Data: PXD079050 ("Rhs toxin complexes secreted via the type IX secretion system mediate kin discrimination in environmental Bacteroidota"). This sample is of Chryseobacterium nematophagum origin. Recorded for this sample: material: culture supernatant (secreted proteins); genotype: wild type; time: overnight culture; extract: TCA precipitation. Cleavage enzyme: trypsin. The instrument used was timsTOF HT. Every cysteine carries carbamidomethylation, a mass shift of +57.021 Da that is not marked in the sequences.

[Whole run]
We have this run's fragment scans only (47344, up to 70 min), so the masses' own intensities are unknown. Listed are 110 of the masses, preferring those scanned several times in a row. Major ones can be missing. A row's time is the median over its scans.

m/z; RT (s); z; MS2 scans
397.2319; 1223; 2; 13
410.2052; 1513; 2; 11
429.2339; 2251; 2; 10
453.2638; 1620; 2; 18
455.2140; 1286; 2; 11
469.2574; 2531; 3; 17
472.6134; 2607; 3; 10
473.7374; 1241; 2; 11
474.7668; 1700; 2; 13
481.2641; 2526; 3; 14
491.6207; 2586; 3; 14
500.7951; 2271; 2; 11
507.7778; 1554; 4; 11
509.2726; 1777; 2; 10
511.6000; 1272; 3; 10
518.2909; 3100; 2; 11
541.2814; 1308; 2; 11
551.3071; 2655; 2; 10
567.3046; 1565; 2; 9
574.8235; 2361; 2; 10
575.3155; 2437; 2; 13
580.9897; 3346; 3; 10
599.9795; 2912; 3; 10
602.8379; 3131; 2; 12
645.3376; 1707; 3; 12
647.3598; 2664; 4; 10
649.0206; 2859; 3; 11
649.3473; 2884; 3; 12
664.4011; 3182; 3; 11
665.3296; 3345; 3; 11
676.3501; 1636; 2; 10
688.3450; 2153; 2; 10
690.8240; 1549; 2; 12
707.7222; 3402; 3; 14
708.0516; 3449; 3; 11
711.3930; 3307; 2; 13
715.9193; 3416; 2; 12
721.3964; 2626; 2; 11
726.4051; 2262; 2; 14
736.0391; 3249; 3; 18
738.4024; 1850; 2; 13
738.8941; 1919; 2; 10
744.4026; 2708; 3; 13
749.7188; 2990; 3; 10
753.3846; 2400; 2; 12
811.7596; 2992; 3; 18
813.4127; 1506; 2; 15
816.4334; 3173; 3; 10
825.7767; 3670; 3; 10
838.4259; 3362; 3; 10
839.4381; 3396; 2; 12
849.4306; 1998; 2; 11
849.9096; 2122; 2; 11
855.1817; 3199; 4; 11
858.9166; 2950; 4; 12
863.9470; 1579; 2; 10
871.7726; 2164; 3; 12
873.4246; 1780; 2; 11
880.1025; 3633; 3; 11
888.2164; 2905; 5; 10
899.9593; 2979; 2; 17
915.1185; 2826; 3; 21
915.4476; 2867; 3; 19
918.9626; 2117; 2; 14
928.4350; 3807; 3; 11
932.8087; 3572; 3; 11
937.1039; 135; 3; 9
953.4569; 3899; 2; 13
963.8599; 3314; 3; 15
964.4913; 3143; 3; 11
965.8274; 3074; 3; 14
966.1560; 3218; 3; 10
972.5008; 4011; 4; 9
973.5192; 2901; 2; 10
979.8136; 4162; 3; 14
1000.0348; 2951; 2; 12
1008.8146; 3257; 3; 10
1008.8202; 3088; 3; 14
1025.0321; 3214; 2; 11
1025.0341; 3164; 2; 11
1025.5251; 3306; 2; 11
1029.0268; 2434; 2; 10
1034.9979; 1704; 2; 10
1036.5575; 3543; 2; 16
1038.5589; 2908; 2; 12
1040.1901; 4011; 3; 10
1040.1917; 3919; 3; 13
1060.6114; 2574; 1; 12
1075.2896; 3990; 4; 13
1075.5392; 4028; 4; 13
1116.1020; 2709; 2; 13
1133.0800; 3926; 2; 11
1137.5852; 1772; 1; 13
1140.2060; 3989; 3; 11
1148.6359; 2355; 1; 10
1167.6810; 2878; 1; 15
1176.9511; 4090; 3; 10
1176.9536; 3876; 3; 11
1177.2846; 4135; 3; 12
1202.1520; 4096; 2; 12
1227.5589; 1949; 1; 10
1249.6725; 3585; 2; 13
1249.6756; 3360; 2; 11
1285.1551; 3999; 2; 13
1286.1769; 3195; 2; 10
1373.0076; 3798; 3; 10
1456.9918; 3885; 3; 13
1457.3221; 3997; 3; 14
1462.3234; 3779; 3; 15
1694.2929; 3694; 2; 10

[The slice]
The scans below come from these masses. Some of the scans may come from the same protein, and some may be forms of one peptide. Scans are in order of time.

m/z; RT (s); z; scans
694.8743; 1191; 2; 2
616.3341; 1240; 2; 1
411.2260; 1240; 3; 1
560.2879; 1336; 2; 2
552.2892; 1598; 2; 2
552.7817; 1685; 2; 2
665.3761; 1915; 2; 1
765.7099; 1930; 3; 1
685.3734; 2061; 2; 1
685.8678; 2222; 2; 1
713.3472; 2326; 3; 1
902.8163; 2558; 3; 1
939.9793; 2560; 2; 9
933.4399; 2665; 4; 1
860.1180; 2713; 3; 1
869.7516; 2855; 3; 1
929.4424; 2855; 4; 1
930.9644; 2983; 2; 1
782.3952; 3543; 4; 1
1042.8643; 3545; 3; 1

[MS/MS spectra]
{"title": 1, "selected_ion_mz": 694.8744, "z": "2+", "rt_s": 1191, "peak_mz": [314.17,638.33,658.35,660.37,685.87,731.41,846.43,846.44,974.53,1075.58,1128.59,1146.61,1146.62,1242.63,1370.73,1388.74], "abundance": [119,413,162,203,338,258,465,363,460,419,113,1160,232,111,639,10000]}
Peak assignments: 660.37: y6 | 731.41: y7 +A | 846.43: y8 +D | 974.53: y9 +K | 1075.58: y10 +T | 1146.61: y11 +A | 638.33: y12²⁺ +E | 314.17: b3 +LEA | 658.35: b6 +TKD | 1242.63: b12 | 1128.59: y11-H2O | 685.87: prec-H2O²⁺ | 1388.74: prec
Potential peptides: {"LEATKDAANNTLK": "near certain, 99%"}

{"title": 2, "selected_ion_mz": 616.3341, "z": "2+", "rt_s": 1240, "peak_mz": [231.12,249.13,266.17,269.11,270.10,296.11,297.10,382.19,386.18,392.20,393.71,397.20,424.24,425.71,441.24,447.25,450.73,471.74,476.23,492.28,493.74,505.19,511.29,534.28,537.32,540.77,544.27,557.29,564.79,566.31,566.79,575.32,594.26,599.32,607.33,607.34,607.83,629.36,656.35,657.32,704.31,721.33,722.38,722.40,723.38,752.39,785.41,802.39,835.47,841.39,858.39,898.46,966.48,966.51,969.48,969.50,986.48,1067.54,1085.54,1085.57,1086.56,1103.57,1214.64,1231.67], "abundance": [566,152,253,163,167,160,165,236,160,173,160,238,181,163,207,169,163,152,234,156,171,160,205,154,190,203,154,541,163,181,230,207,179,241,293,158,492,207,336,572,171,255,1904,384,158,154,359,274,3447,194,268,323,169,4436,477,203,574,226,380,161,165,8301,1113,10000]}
Peak assignments: 447.25: y4 | 575.32: y5 +Q | 722.38: y6 +F | 835.47: y7 +L | 966.51: y8 +M | 1103.57: y9 +H | 266.17: b2 +KH | 397.20: b3 +M | 785.41: b6 +LFQ | 986.48: b8 +NS | 493.74: b8²⁺ | 1085.57: b9 +V | 249.13: b2-NH3 | 492.28: b4-H2O | 969.48: b8-NH3 | 1067.54: b9-H2O | 534.28: b9-H2O²⁺ | 607.33: prec-H2O²⁺ | 607.83: prec-NH3²⁺ | 1231.67: prec | 269.11: internal HM | 382.19: internal HML | 392.20: internal MLF | 1086.56: b9 13C
Potential peptides: {"KHMLFQNSVK": "near certain, 99%"}

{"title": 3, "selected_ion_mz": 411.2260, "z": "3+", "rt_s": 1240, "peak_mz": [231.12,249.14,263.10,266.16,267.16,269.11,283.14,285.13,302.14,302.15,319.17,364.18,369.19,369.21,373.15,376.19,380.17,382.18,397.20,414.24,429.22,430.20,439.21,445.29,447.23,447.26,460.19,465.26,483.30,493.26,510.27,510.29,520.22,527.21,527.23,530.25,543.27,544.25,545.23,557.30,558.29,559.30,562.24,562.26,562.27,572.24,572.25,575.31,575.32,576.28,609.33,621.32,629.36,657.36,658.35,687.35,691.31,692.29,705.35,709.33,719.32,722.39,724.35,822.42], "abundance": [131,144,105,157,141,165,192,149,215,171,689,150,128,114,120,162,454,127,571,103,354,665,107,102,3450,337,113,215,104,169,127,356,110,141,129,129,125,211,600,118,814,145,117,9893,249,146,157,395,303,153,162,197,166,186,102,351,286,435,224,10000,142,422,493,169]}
The same neutral mass as scan 2, in a different charge state and at about the same time. Recurring here: that scan's b2, b3, y4, y5 and y6.
Peak assignments: 447.26: y4 | 575.31: y5 +Q | 722.39: y6 +F | 266.16: b2 +KH | 397.20: b3 +M | 510.29: b4 +L | 657.36: b5 +F | 543.27: b9²⁺ | 557.30: y5-H2O | 558.29: y5-NH3 | 705.35: y6-NH3 | 249.14: b2-NH3 | 380.17: b3-NH3 | 493.26: b4-NH3 | 369.21: a3 | 629.36: a5
Potential peptides: {"KHMLFQNSVK": "very likely, 90%"}
Likely also present: IFDQSGR (2+, m/z 411.71): 319.17: y3 | 447.23: y4 | 562.26: y5 | 709.33: y6

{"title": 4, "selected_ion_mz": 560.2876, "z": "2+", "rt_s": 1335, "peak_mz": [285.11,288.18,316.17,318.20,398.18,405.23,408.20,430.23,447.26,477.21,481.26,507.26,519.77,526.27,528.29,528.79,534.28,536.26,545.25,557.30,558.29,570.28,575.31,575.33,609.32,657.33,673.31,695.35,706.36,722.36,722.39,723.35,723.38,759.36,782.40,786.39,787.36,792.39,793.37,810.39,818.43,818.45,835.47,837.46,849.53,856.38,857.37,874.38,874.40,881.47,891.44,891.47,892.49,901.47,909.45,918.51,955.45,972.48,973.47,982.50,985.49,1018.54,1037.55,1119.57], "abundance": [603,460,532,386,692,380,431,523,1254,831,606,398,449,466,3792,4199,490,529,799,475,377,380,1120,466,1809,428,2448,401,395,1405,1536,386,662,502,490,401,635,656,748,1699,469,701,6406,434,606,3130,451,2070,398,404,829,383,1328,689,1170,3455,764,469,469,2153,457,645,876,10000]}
Compared with scan 2, the neutral mass is about 112.09 Da lighter. The peaks in common include scan 2's y4, y5, y6 and y7. Moved by the same mass: scan 2's b3 to 285.11 (b2 here), b6 to 673.31 (b5 here), b8 to 874.38 (b7 here), b9 to 973.47 (b8 here).
Peak assignments: 447.26: y4 | 575.31: y5 +Q | 722.39: y6 +F | 835.47: y7 +L | 982.50: y8 +M(ox) | 285.11: b2 +HM(ox) | 398.18: b3 +L | 545.25: b4 +F | 673.31: b5 +Q | 787.36: b6 +N | 874.38: b7 +S | 973.47: b8 +V | 430.23: y4-NH3 | 557.30: y5-H2O | 558.29: y5-NH3 | 818.45: y7-NH3 | 918.51: y8-CH4SO | 481.26: b4-CH4SO | 609.32: b5-CH4SO | 810.39: b7-CH4SO | 856.38: b7-H2O | 857.37: b7-NH3 | 955.45: b8-H2O | 759.36: a6 | 528.29: prec-CH4SO²⁺ | 1119.57: prec | 408.20: internal M(ox)LF | 477.21: internal FQNS | 528.79: prec-CH4SO²⁺ 13C
Potential peptides: {"HM(ox)LFQNSVK": "near certain, 99%"}

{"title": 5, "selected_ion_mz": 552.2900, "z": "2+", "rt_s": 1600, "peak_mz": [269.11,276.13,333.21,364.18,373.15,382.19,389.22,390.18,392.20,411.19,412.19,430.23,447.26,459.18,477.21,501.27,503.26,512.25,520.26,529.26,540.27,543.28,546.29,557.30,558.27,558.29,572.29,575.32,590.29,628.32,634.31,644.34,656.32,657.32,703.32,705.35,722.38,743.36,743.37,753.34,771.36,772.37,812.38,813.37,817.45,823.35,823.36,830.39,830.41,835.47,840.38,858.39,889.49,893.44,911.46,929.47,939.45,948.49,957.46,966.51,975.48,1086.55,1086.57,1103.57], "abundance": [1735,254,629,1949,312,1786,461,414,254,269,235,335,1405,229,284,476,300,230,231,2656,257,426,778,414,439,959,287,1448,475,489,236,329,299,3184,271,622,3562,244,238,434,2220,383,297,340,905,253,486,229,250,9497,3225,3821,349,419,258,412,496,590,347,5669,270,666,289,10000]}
Compared with scan 4, the neutral mass is about 16.00 Da lighter. Recurring here: scan 4's y4, y5, y6 and y7. Shifted by that mass: that scan's b2 to 269.11, b3 to 382.19, b4 to 529.26, b5 to 657.32, b6 to 771.36.
Peak assignments: 333.21: y3 +SVK | 447.26: y4 +N | 575.32: y5 +Q | 722.38: y6 +F | 835.47: y7 +L | 966.51: y8 +M | 269.11: b2 +HM | 382.19: b3 +L | 529.26: b4 +F | 657.32: b5 +Q | 771.36: b6 +N | 858.39: b7 +S | 957.46: b8 +V | 430.23: y4-NH3 | 557.30: y5-H2O | 558.29: y5-NH3 | 705.35: y6-NH3 | 364.18: b3-H2O | 753.34: b6-H2O | 840.38: b7-H2O | 939.45: b8-H2O | 501.27: a4 | 743.37: a6 | 929.47: a8 | 543.28: prec-H2O²⁺ | 1103.57: prec | 276.13: internal FQ | 389.22: internal LFQ | 390.18: internal FQN | 392.20: internal MLF | 477.21: internal FQNS | 503.26: internal LFQN | 520.26: internal MLFQ | 772.37: b6 13C
Potential peptides: {"HMLFQNSVK": "near certain, 99%"}

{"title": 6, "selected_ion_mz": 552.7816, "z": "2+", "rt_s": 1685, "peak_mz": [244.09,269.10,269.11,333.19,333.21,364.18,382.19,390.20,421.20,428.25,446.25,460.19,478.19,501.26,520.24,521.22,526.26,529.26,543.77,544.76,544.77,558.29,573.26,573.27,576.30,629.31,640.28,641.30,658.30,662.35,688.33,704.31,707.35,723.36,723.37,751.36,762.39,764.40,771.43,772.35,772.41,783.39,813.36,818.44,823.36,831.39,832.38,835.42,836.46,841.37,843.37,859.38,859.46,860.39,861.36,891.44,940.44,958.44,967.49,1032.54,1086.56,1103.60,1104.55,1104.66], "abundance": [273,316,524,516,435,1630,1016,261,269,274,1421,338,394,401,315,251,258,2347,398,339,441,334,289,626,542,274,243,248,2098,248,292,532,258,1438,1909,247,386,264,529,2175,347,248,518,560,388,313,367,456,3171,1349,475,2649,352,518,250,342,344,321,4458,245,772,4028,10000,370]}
Against scan 5, this peptide measures about 0.98 Da heavier. Recurring here: scan 5's b2, b3, b4 and y3. Moved by the same mass: scan 5's b5 to 658.30, b6 to 772.35, b7 to 859.38, b8 to 958.44, y5 to 576.30.
Peak assignments: 333.21: y3 +SVK | 576.30: y5 +Q(deam)N | 723.37: y6 +F | 836.46: y7 +L | 967.49: y8 +M | 269.11: b2 +HM | 382.19: b3 +L | 529.26: b4 +F | 658.30: b5 +Q(deam) | 772.35: b6 +N | 859.38: b7 +S | 958.44: b8 +V | 558.29: y5-H2O | 818.44: y7-H2O | 364.18: b3-H2O | 841.37: b7-H2O | 940.44: b8-H2O | 543.77: prec-H2O²⁺ | 1104.55: prec | 244.09: internal Q(deam)N | 478.19: internal FQ(deam)NS
Potential peptides: {"HMLFQ(deam)NSVK": "very likely, 90%", "HMLFQN(deam)SVK": "long shot, 5%"}
The fragments leave the site open.

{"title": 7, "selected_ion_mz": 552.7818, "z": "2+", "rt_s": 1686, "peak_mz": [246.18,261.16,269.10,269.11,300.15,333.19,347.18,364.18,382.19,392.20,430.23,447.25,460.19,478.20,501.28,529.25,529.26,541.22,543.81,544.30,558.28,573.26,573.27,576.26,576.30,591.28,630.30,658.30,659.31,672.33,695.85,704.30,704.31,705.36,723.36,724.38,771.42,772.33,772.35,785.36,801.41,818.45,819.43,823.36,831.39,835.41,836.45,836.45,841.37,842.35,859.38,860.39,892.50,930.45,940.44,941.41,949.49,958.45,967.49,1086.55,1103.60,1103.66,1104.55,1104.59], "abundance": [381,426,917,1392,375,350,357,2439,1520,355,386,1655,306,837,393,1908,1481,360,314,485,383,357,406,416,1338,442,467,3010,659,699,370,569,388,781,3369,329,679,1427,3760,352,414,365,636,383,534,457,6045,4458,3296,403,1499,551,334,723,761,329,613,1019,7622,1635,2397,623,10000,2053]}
Same precursor as scan 6 and at about the same time. Shared peaks include that scan's b5, b6, b7, b8, y5, y6, y7 and y8.
Peak assignments: 246.18: y2 +VK | 447.25: y4 +NS | 576.30: y5 +Q(deam) | 723.36: y6 +F | 836.45: y7 +L | 967.49: y8 +M | 269.11: b2 +HM | 382.19: b3 +L | 529.26: b4 +F | 658.30: b5 +Q(deam) | 772.35: b6 +N | 859.38: b7 +S | 958.45: b8 +V | 430.23: y4-NH3 | 558.28: y5-H2O | 705.36: y6-H2O | 818.45: y7-H2O | 819.43: y7-NH3 | 949.49: y8-H2O | 364.18: b3-H2O | 841.37: b7-H2O | 842.35: b7-NH3 | 940.44: b8-H2O | 941.41: b8-NH3 | 831.39: a7 | 930.45: a8 | 1104.55: prec | 261.16: internal LF | 392.20: internal MLF | 478.20: internal FQ(deam)NS
Potential peptides: {"HMLFQ(deam)NSVK": "near certain, 99%"}

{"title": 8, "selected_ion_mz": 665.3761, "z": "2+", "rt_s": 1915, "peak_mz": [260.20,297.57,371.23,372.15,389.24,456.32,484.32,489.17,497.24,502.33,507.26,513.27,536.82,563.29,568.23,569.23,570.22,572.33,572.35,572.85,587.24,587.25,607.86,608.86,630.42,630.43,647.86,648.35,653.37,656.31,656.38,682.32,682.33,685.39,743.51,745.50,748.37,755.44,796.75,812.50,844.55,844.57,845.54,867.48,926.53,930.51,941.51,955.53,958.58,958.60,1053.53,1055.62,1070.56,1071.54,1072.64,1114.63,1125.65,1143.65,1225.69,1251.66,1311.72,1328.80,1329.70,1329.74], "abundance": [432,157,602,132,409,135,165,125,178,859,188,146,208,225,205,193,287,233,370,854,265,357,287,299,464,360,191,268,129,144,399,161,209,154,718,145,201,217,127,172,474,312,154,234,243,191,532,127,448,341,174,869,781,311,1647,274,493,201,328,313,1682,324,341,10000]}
Peak assignments: 260.20: y2 +IK | 389.24: y3 +E | 502.33: y4 +I | 630.42: y5 +K | 743.51: y6 +L | 844.55: y7 +T | 958.58: y8 +N | 1072.64: y9 +N | 536.82: y9²⁺ | 1143.65: y10 +A | 572.33: y10²⁺ | 607.86: y11²⁺ +A | 372.15: b4 | 587.24: b6 +NT | 941.51: b9 +LKI | 1070.56: b10 +E | 371.23: y3-H2O | 484.32: y4-H2O | 1055.62: y9-NH3 | 1125.65: y10-H2O | 569.23: b6-H2O | 570.22: b6-NH3 | 682.32: b7-H2O | 1053.53: b10-NH3 | 656.38: prec-H2O²⁺ | 1329.74: prec | 456.32: internal TLKI
Potential peptides: {"DAANNTLKIEIK": "near certain, 99%"}

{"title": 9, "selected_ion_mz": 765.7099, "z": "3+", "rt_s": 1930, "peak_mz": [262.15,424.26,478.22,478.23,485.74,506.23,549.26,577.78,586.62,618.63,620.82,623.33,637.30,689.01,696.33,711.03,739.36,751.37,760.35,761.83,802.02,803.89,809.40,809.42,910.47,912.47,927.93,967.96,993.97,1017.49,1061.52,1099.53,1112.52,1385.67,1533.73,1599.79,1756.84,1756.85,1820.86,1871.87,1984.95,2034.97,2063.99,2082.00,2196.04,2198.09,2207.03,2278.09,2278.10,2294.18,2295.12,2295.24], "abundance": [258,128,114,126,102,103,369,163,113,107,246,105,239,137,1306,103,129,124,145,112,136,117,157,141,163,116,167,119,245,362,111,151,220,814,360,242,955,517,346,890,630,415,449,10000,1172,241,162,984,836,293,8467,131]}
Peak assignments: 262.15: y2 +SR | 478.22: y4 +TD | 549.26: y5 +A | 696.33: y6 +F | 809.42: y7 +L | 910.47: y8 +T | 1112.52: y10 +SD | 620.82: y11²⁺ +K | 1756.84: y16 | 1871.87: y17 +D | 1984.95: y18 +L | 2082.00: y19 +P | 2196.04: y20 +N | 424.26: b4 | 1385.67: b13 | 1599.79: b15 +TL | 1017.49: b19²⁺ | 927.93: y17-NH3²⁺ | 2063.99: y19-H2O | 2295.12: prec
Potential peptides: {"VNPLDGSEKDKSDTLFATDSR": "near certain, 99%"}

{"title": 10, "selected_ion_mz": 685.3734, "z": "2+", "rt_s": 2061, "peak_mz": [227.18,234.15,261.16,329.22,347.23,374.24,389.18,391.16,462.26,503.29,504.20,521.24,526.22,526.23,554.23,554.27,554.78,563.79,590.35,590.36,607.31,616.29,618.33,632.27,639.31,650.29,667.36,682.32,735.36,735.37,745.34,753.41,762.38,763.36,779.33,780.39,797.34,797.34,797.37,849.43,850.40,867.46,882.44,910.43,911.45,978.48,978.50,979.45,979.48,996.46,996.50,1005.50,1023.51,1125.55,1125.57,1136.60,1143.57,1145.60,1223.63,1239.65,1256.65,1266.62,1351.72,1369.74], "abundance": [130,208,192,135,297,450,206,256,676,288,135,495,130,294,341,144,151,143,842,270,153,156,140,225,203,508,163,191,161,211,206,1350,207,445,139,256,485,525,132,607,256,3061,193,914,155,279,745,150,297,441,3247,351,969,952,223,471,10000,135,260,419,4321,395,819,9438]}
Peak assignments: 234.15: y2 +SK | 347.23: y3 +I | 462.26: y4 +D | 590.35: y5 +K | 753.41: y6 +Y | 867.46: y7 +N | 996.50: y8 +E | 1143.57: y9 +F | 1256.65: y10 +L | 227.18: b2 +LL | 374.24: b3 +F | 503.29: b4 +E | 780.39: b6 +NY | 1023.51: b8 +KD | 1136.60: b9 +I | 1223.63: b10 +S | 329.22: y3-H2O | 978.48: y8-H2O | 979.48: y8-NH3 | 1125.55: y9-H2O | 762.38: b6-H2O | 763.36: b6-NH3 | 1005.50: b8-H2O | 1369.74: prec | 261.16: internal LF | 391.16: internal FEN | 521.24: internal NYKD | 554.23: internal FENY
Potential peptides: {"LLFENYKDISK": "near certain, 99%"}

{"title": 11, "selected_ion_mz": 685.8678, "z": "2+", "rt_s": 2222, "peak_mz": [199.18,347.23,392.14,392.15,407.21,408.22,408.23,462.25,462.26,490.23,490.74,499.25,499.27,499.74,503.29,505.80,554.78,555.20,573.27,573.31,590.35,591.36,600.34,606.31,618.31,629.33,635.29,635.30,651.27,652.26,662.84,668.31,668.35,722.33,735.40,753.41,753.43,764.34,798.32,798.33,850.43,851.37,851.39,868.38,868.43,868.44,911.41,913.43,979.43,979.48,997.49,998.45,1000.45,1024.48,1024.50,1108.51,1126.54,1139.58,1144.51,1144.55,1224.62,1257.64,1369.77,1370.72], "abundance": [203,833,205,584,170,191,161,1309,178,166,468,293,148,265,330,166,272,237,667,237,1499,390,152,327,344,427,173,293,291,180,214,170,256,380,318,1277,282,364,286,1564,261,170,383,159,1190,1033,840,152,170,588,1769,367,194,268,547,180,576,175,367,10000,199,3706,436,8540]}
Against scan 10, the neutral mass is about 0.99 Da heavier. Shared peaks include that scan's b4, y3, y4, y5 and y6. Shifted by that mass: scan 10's b8 to 1024.50, b10 to 1224.62, y7 to 868.44, y8 to 997.49, y9 to 1144.55.
Peak assignments: 347.23: y3 +ISK | 462.25: y4 +D | 590.35: y5 +K | 753.41: y6 +Y | 868.44: y7 +N(deam) | 997.49: y8 +E | 499.25: y8²⁺ | 1144.55: y9 +F | 1257.64: y10 +L | 629.33: y10²⁺ | 503.29: b4 | 618.31: b5 +N(deam) | 1024.50: b8 +YKD | 1224.62: b10 +IS | 735.40: y6-H2O | 850.43: y7-H2O | 979.48: y8-H2O | 490.23: y8-H2O²⁺ | 490.74: y8-NH3²⁺ | 1126.54: y9-H2O | 764.34: b6-NH3 | 199.18: a2 | 1370.72: prec | 392.15: internal FEN(deam)
Potential peptides: {"LLFEN(deam)YKDISK": "near certain, 99%"}

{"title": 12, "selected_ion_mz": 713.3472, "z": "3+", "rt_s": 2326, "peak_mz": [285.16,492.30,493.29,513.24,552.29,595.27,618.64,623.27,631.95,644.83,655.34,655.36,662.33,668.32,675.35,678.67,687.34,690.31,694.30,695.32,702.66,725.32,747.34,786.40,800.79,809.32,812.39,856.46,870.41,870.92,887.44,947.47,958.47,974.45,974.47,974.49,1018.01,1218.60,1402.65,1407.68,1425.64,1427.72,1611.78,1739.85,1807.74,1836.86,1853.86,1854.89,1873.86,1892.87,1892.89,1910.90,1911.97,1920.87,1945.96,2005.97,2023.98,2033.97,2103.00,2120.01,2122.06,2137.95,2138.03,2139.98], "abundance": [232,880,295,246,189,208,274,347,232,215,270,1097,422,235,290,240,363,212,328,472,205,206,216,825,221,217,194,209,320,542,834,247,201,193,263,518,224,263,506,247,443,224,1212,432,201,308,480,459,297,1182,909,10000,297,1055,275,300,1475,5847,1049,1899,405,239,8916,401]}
Peak assignments: 492.30: y4 | 655.36: y5 +Y | 786.40: y6 +M | 887.44: y7 +T | 974.47: y8 +S | 644.83: y11²⁺ +ADK | 1611.78: y13 +WH | 1739.85: y14 +Q | 870.41: y14²⁺ | 1853.86: y15 +N | 1910.90: y16 +G | 2023.98: y17 +I | 285.16: b3 +NIG | 1407.68: y12-H2O | 1836.86: y15-NH3 | 1892.89: y16-H2O | 2005.97: y17-H2O | 695.32: b6-H2O | 668.32: b12-NH3²⁺ | 2138.03: prec
Potential peptides: {"NIGNQWHADKSTMYGIFR": "near certain, 99%"}

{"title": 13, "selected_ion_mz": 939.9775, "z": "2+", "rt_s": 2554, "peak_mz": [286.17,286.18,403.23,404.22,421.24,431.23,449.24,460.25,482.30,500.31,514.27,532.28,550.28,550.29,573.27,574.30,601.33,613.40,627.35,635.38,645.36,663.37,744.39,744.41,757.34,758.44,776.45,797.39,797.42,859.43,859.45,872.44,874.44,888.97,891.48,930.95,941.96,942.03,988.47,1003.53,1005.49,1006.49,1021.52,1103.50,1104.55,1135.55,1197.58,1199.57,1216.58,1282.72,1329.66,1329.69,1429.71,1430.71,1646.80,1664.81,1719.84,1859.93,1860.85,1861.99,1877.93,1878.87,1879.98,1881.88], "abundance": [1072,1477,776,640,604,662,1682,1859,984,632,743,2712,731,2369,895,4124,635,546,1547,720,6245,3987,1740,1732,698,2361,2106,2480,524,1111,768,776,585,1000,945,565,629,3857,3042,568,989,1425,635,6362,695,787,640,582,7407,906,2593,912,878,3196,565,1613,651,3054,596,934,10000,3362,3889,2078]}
Peak assignments: 403.23: y5 | 460.25: y6 +G | 574.30: y7 +N | 744.41: y9 +GI | 859.43: y10 +D | 988.47: y11 +E | 1103.50: y12 +D | 1216.58: y13 +I | 1329.66: y14 +I | 1430.71: y15 +T | 797.39: y16²⁺ +Y | 1664.81: y17 +A | 286.18: b3 +TLA | 449.24: b4 +Y | 550.29: b5 +T | 663.37: b6 +I | 776.45: b7 +I | 891.48: b8 +D | 1135.55: b10 +ED | 1199.57: y13-NH3 | 1646.80: y17-H2O | 431.23: b4-H2O | 532.28: b5-H2O | 645.36: b6-H2O | 758.44: b7-H2O | 421.24: a4 | 635.38: a6
Potential peptides: {"TLAYTIIDEDGINGGGAAK": "near certain, 99%"}

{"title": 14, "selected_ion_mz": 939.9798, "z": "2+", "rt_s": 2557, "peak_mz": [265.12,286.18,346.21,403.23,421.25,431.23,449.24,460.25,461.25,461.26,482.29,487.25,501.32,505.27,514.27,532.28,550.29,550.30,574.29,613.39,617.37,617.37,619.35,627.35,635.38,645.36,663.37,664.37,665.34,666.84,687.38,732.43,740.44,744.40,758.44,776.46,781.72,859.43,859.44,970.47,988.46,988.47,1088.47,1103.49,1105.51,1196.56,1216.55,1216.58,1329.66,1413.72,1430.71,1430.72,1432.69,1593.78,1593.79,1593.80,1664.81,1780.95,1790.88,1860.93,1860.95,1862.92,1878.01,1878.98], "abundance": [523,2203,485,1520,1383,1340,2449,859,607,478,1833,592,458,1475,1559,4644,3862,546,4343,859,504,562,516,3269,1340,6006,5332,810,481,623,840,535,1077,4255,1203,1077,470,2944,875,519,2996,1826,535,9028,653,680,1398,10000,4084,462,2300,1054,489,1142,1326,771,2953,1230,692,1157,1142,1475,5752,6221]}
Same precursor as scan 13 and at about the same time. Shared peaks include scan 13's y9, y10, y11, y12, y13, y14, y15 and y17.
Peak assignments: 346.21: y4 | 403.23: y5 +G | 460.25: y6 +G | 574.29: y7 +N | 687.38: y8 +I | 744.40: y9 +G | 859.43: y10 +D | 988.47: y11 +E | 1103.49: y12 +D | 1216.58: y13 +I | 1329.66: y14 +I | 665.34: y14²⁺ | 1430.71: y15 +T | 1593.78: y16 +Y | 1664.81: y17 +A | 286.18: b3 +TLA | 449.24: b4 +Y | 550.29: b5 +T | 663.37: b6 +I | 776.46: b7 +I | 970.47: y11-H2O | 431.23: b4-H2O | 532.28: b5-H2O | 645.36: b6-H2O | 758.44: b7-H2O | 421.25: a4 | 635.38: a6 | 265.12: internal YT
Potential peptides: {"TLAYTIIDEDGINGGGAAK": "near certain, 99%"}

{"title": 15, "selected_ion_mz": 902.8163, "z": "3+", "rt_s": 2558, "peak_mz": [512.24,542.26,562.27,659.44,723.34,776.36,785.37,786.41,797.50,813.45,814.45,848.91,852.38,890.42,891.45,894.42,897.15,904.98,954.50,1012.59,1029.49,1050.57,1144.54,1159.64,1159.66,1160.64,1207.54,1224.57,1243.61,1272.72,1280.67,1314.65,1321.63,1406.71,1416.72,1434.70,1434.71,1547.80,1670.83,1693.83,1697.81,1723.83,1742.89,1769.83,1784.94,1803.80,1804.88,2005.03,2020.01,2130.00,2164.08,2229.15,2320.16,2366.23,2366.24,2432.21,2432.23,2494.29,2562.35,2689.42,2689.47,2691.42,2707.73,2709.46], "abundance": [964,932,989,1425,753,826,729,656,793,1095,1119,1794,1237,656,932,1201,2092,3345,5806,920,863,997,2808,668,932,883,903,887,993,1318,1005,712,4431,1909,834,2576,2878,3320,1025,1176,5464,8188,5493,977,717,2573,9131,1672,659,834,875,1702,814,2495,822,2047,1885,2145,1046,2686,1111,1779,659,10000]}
Peak assignments: 659.44: y6 | 1012.59: y9 +TDH | 1159.64: y10 +F | 1272.72: y11 +L | 1050.57: y18²⁺ | 2229.15: y19 +E | 2366.23: y20 +H | 2494.29: y21 +Q | 1321.63: b11 | 1434.70: b12 +I | 1547.80: b13 +L | 2432.23: b21 | 1280.67: b22²⁺ +K | 1406.71: a12 | 897.15: prec-NH3³⁺ | 1160.64: y10 13C
Potential peptides: {"VIQHEYDHIEGILFTDHLSALKK": "near certain, 99%"}

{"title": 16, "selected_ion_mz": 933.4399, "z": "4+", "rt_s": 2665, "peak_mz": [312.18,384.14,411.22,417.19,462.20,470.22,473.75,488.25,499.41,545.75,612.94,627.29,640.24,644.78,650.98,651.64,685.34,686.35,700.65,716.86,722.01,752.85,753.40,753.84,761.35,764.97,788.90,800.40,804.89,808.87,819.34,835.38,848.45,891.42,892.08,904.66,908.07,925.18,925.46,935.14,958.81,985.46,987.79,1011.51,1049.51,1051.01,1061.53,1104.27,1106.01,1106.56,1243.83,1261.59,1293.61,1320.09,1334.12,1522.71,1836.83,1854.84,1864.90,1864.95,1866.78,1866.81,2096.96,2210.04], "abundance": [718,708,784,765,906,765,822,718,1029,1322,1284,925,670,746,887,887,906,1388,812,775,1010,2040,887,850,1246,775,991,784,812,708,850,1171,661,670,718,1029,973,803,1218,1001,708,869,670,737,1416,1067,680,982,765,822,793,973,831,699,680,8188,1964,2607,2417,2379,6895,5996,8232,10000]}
Peak assignments: 411.22: y3 +TYK | 686.35: y5 +QF | 417.19: y6²⁺ +M(ox) | 473.75: y7²⁺ +L | 1261.59: y10 +NSN | 761.35: y12²⁺ +PY | 1854.84: b17 | 2096.96: b19 +IE | 2210.04: b20 +L | 752.85: y12-NH3²⁺ | 1836.83: b17-H2O | 462.20: internal PYNS | 488.25: internal LPYN
Potential peptides: {"TIDNPNHSTYHLTSGESIELPYNSNLM(ox)QFTYK": "very likely, 90%"}

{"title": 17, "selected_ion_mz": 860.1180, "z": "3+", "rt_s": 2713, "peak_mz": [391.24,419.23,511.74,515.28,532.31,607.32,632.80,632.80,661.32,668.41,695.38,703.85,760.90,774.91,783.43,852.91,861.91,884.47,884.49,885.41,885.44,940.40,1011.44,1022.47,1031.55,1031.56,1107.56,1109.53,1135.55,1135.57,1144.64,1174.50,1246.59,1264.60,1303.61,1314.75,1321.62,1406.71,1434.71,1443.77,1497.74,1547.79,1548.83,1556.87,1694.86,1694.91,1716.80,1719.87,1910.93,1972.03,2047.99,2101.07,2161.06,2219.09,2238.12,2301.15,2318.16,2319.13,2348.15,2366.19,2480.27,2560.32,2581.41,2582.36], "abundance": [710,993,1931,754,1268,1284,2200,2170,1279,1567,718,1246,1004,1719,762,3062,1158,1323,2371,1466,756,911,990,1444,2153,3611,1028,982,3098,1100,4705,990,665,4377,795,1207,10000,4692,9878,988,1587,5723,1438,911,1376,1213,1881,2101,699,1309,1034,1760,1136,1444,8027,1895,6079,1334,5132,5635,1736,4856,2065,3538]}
Against scan 15, this peptide measures about 128.09 Da lighter. Shared peaks include that scan's b11, b12 and b13. Moved by the same mass: that scan's y9 to 884.49 (y8 here), y10 to 1031.55 (y9 here), y11 to 1144.64 (y10 here), y19 to 2101.07 (y18 here), y20 to 2238.12 (y19 here).
Peak assignments: 668.41: y6 | 783.43: y7 +D | 884.49: y8 +T | 1031.55: y9 +F | 1144.64: y10 +L | 1314.75: y12 +GI | 1443.77: y13 +E | 1556.87: y14 +I | 1972.03: y17 +YDH | 2101.07: y18 +E | 2238.12: y19 +H | 2366.19: y20 +Q | 607.32: b5 | 885.41: b7 +YD | 1022.47: b8 +H | 511.74: b8²⁺ | 1135.55: b9 +I | 1264.60: b10 +E | 632.80: b10²⁺ | 1321.62: b11 +G | 661.32: b11²⁺ | 1434.71: b12 +I | 1547.79: b13 +L | 1694.86: b14 +F | 1910.93: b16 +TD | 2047.99: b17 +H | 2161.06: b18 +L | 2319.13: b20 +SA | 2348.15: y20-H2O | 1246.59: b10-H2O | 1303.61: b11-H2O | 2301.15: b20-H2O | 1107.56: a9 | 1406.71: a12
Potential peptides: {"VIQHEYDHIEGILFTDHLSALK": "near certain, 99%"}

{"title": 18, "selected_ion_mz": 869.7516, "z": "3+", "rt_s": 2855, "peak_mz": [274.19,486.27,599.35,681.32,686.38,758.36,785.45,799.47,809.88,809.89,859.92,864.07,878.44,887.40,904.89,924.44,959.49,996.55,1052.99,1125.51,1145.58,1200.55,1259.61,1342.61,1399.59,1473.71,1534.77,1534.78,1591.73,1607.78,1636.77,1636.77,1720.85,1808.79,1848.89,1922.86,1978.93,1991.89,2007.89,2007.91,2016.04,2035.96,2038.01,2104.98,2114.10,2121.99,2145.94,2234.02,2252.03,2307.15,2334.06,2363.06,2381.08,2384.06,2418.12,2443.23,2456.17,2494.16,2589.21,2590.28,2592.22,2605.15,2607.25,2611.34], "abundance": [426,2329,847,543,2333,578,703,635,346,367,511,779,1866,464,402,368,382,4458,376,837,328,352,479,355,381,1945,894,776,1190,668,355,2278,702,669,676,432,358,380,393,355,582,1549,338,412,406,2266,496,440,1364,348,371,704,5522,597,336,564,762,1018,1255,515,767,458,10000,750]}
Peak assignments: 274.19: y2 +VR | 486.27: y4 +PD | 599.35: y5 +I | 686.38: y6 +S | 799.47: y7 +L | 959.49: y8 +C | 1259.61: y11 +NEG | 1534.77: y13 +KF | 1720.85: y14 +W | 1978.93: y16 +EE | 2035.96: y17 +G | 2252.03: y19 +ES | 2381.08: y20 +E | 2494.16: y21 +L | 758.36: b7 | 887.40: b8 +E | 1591.73: b13 | 1808.79: b15 +GC | 904.89: b15²⁺ | 2121.99: b18 +LSI | 2334.06: b20 +PD | 2234.02: y19-H2O | 2363.06: y20-H2O | 1052.99: b18-NH3²⁺ | 864.07: prec-NH3³⁺ | 2607.25: prec
Potential peptides: {"ILEESGEEWKFNEGCLSIPDVR": "near certain, 99%"}

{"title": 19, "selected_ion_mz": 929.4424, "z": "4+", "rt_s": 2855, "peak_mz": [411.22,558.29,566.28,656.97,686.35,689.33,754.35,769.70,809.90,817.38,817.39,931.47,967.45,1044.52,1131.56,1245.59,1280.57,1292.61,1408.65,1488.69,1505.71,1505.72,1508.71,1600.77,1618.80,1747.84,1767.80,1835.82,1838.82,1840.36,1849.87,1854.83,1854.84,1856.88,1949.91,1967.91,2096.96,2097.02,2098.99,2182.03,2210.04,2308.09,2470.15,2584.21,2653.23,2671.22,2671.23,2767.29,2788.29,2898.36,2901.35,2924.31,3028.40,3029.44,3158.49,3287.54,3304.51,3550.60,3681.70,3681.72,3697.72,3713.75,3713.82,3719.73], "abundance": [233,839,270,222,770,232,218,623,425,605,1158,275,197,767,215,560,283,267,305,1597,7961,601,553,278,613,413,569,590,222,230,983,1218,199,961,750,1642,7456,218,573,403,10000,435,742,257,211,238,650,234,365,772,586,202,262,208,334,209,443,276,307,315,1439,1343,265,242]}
Against scan 16, the neutral mass is about 15.99 Da lighter. Shared peaks include scan 16's b17, b19, b20, y3 and y5. Shifted by that mass: scan 16's y10 to 1245.59.
Peak assignments: 411.22: y3 +TYK | 558.29: y4 +F | 686.35: y5 +Q | 817.39: y6 +M | 1044.52: y8 +NL | 1131.56: y9 +S | 566.28: y9²⁺ | 1245.59: y10 +N | 1408.65: y11 +Y | 1505.71: y12 +P | 1618.80: y13 +L | 809.90: y13²⁺ | 1747.84: y14 +E | 1280.57: b11 | 1767.80: b16 | 1854.83: b17 +S | 1967.91: b18 +I | 2096.96: b19 +E | 2210.04: b20 +L | 769.70: b21³⁺ +P | 2470.15: b22 +Y | 2584.21: b23 +N | 1292.61: b23²⁺ | 2671.23: b24 +S | 2898.36: b26 +NL | 3304.51: b29 +MQF | 1488.69: y12-NH3 | 1600.77: y13-H2O | 1949.91: b18-H2O | 2653.23: b24-H2O | 2767.29: b25-H2O | 3550.60: b31-H2O | 2182.03: a20 | 689.33: internal PYNSNL
Potential peptides: {"TIDNPNHSTYHLTSGESIELPYNSNLMQFTYK": "very likely, 90%"}

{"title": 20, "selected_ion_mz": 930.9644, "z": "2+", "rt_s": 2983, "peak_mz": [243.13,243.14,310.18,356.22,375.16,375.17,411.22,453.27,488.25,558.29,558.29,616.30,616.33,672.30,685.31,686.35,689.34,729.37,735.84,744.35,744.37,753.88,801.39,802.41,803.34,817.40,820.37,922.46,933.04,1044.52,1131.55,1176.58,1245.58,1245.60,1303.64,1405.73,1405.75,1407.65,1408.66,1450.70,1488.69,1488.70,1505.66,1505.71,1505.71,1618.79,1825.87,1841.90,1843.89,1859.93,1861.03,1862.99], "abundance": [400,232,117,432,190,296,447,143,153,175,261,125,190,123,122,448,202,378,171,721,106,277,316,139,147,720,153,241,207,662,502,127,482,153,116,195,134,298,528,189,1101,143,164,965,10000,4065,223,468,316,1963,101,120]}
Against scan 19, this peptide measures about 1853.83 Da lighter. Recurring here: that scan's y3, y4, y5, y9, y10, y11, y12 and y13. Moved by the same mass: scan 19's b19 to 243.13 (b2 here), b20 to 356.22 (b3 here), b22 to 616.33 (b5 here), b24 to 817.40 (b7 here), b26 to 1044.52 (b9 here).
Peak assignments: 310.18: y2 +YK | 411.22: y3 +T | 558.29: y4 +F | 686.35: y5 +Q | 1131.55: y9 | 1245.60: y10 +N | 1408.66: y11 +Y | 1505.71: y12 +P | 1618.79: y13 +L | 243.13: b2 +IE | 356.22: b3 +L | 453.27: b4 +P | 616.33: b5 +Y | 817.40: b7 +NS | 1044.52: b9 +NL | 1303.64: b11 +MQ | 1450.70: b12 +F | 1488.69: y12-NH3 | 744.35: y12-H2O²⁺ | 801.39: y13-NH3²⁺ | 922.46: prec-NH3²⁺ | 375.17: internal PYN | 488.25: internal LPYN
Potential peptides: {"IELPYNSNLMQFTYK": "near certain, 99%"}

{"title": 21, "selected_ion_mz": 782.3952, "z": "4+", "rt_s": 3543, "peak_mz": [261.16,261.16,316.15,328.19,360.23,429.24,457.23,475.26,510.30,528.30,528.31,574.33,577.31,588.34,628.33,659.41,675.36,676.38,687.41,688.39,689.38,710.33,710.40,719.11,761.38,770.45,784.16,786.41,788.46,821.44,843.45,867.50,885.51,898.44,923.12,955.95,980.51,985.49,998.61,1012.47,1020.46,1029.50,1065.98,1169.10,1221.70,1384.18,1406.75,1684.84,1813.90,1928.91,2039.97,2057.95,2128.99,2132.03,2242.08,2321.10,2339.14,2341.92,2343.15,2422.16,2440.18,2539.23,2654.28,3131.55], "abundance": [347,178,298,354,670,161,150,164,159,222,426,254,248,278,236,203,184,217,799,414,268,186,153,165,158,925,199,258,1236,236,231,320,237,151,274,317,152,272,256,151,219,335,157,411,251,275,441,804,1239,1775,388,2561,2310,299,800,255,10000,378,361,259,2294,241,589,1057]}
Peak assignments: 1406.75: y12 | 1684.84: y14 +DY | 1813.90: y15 +E | 1928.91: y16 +D | 2057.95: y17 +E | 2128.99: y18 +A | 710.33: y18³⁺ | 2242.08: y19 +L | 2339.14: y20 +P | 2440.18: y21 +T | 2539.23: y22 +V | 2654.28: y23 +D | 1384.18: y24²⁺ +I | 923.12: y24³⁺ | 261.16: b2 +LF | 360.23: b3 +V | 588.34: b5 +ID | 687.41: b6 +V | 788.46: b7 +T | 885.51: b8 +P | 898.44: y15-H2O²⁺ | 955.95: y16-H2O²⁺ | 2039.97: y17-H2O | 1020.46: y17-H2O²⁺ | 2321.10: y20-H2O | 2422.16: y21-H2O | 770.45: b7-H2O | 867.50: b8-H2O | 316.15: internal DVT | 328.19: internal VID | 429.24: internal IDVT | 475.26: internal FVID
Potential peptides: {"LFVIDVTPLAEDEDYADIKDELAEFKK": "near certain, 99%"}

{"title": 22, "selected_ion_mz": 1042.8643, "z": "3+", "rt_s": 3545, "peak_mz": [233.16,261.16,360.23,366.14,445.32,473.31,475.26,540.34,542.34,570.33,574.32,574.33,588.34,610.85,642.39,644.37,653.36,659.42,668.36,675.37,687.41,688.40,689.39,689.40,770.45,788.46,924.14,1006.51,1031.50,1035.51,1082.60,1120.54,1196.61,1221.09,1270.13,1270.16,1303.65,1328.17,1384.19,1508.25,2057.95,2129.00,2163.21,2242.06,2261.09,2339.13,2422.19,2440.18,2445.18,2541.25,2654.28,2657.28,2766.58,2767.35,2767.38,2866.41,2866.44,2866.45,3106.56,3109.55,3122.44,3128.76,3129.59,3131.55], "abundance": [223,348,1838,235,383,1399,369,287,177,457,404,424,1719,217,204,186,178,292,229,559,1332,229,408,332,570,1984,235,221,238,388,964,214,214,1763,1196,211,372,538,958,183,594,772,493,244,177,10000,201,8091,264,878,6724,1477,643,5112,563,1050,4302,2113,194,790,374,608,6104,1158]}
The same neutral mass as scan 21, in a different charge state and at about the same time. Recurring here: that scan's b7, y17, y18, y19, y20, y21, y23 and y24²⁺.
Peak assignments: 610.85: y10²⁺ | 668.36: y11²⁺ +D | 2057.95: y17 | 2129.00: y18 +A | 2242.06: y19 +L | 2339.13: y20 +P | 2440.18: y21 +T | 1270.13: y22²⁺ +V | 2654.28: y23 +D | 2767.35: y24 +I | 1384.19: y24²⁺ | 2866.41: y25 +V | 261.16: b2 +LF | 360.23: b3 +V | 473.31: b4 +I | 588.34: b5 +D | 687.41: b6 +V | 788.46: b7 +T | 2422.19: y21-H2O | 570.33: b5-H2O | 770.45: b7-H2O | 233.16: a2 | 659.42: a6 | 475.26: internal FVID
Potential peptides: {"LFVIDVTPLAEDEDYADIKDELAEFKK": "very likely, 90%"}

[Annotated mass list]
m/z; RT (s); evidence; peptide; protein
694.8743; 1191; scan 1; LEATKDAANNTLK; Streptolysin O (A0A3M7LEK3)
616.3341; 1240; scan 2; KHMLFQNSVK; Streptolysin O (A0A3M7LEK3)
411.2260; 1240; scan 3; KHMLFQNSVK; Streptolysin O (A0A3M7LEK3)
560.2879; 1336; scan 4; HM(ox)LFQNSVK; Streptolysin O (A0A3M7LEK3)
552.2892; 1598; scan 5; HMLFQNSVK; Streptolysin O (A0A3M7LEK3)
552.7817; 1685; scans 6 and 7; HMLFQ(deam)NSVK; Streptolysin O (A0A3M7LEK3)
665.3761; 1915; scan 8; DAANNTLKIEIK; Streptolysin O (A0A3M7LEK3)
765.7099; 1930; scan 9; VNPLDGSEKDKSDTLFATDSR; RHS repeat-associated core domain-containing protein (A0A3M7L6U1)
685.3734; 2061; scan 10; LLFENYKDISK; Streptolysin O (A0A3M7LEK3)
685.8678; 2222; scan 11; LLFEN(deam)YKDISK; Streptolysin O (A0A3M7LEK3)
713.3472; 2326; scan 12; NIGNQWHADKSTMYGIFR; RHS repeat-associated core domain-containing protein (A0A3M7L6U1)
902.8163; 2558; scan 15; VIQHEYDHIEGILFTDHLSALKK; def
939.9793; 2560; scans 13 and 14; TLAYTIIDEDGINGGGAAK; Streptolysin O (A0A3M7LEK3)
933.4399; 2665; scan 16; TIDNPNHSTYHLTSGESIELPYNSNLM(ox)QFTYK; Streptolysin O (A0A3M7LEK3)
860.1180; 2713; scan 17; VIQHEYDHIEGILFTDHLSALK; def
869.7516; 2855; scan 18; ILEESGEEWKFNEGCLSIPDVR; def
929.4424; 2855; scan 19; TIDNPNHSTYHLTSGESIELPYNSNLMQFTYK; Streptolysin O (A0A3M7LEK3)
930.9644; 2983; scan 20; IELPYNSNLMQFTYK; Streptolysin O (A0A3M7LEK3)
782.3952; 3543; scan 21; LFVIDVTPLAEDEDYADIKDELAEFKK; def
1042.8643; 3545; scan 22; LFVIDVTPLAEDEDYADIKDELAEFKK; def

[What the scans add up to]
- Scans 1, 2, 3, 4, 5, 6, 7, 8, 10, 11, 13, 14, 16, 19 and 20: 8 peptides of Streptolysin O (D1632_04100, A0A3M7LEK3). These scans cover residues 410-441 and 476-532 of its 534 residues.
- Scans 9 and 12: 2 peptides of RHS repeat-associated core domain-containing protein (D1632_12645, A0A3M7L6U1). These scans cover residues 193-213 and 338-355 of its 403 residues.
- Scans 15, 17, 18, 21 and 22: 4 peptides of Peptide deformylase (def, A0A3M7LC50). These scans cover residues 57-83, 90-111 and 143-165 of its 190 residues.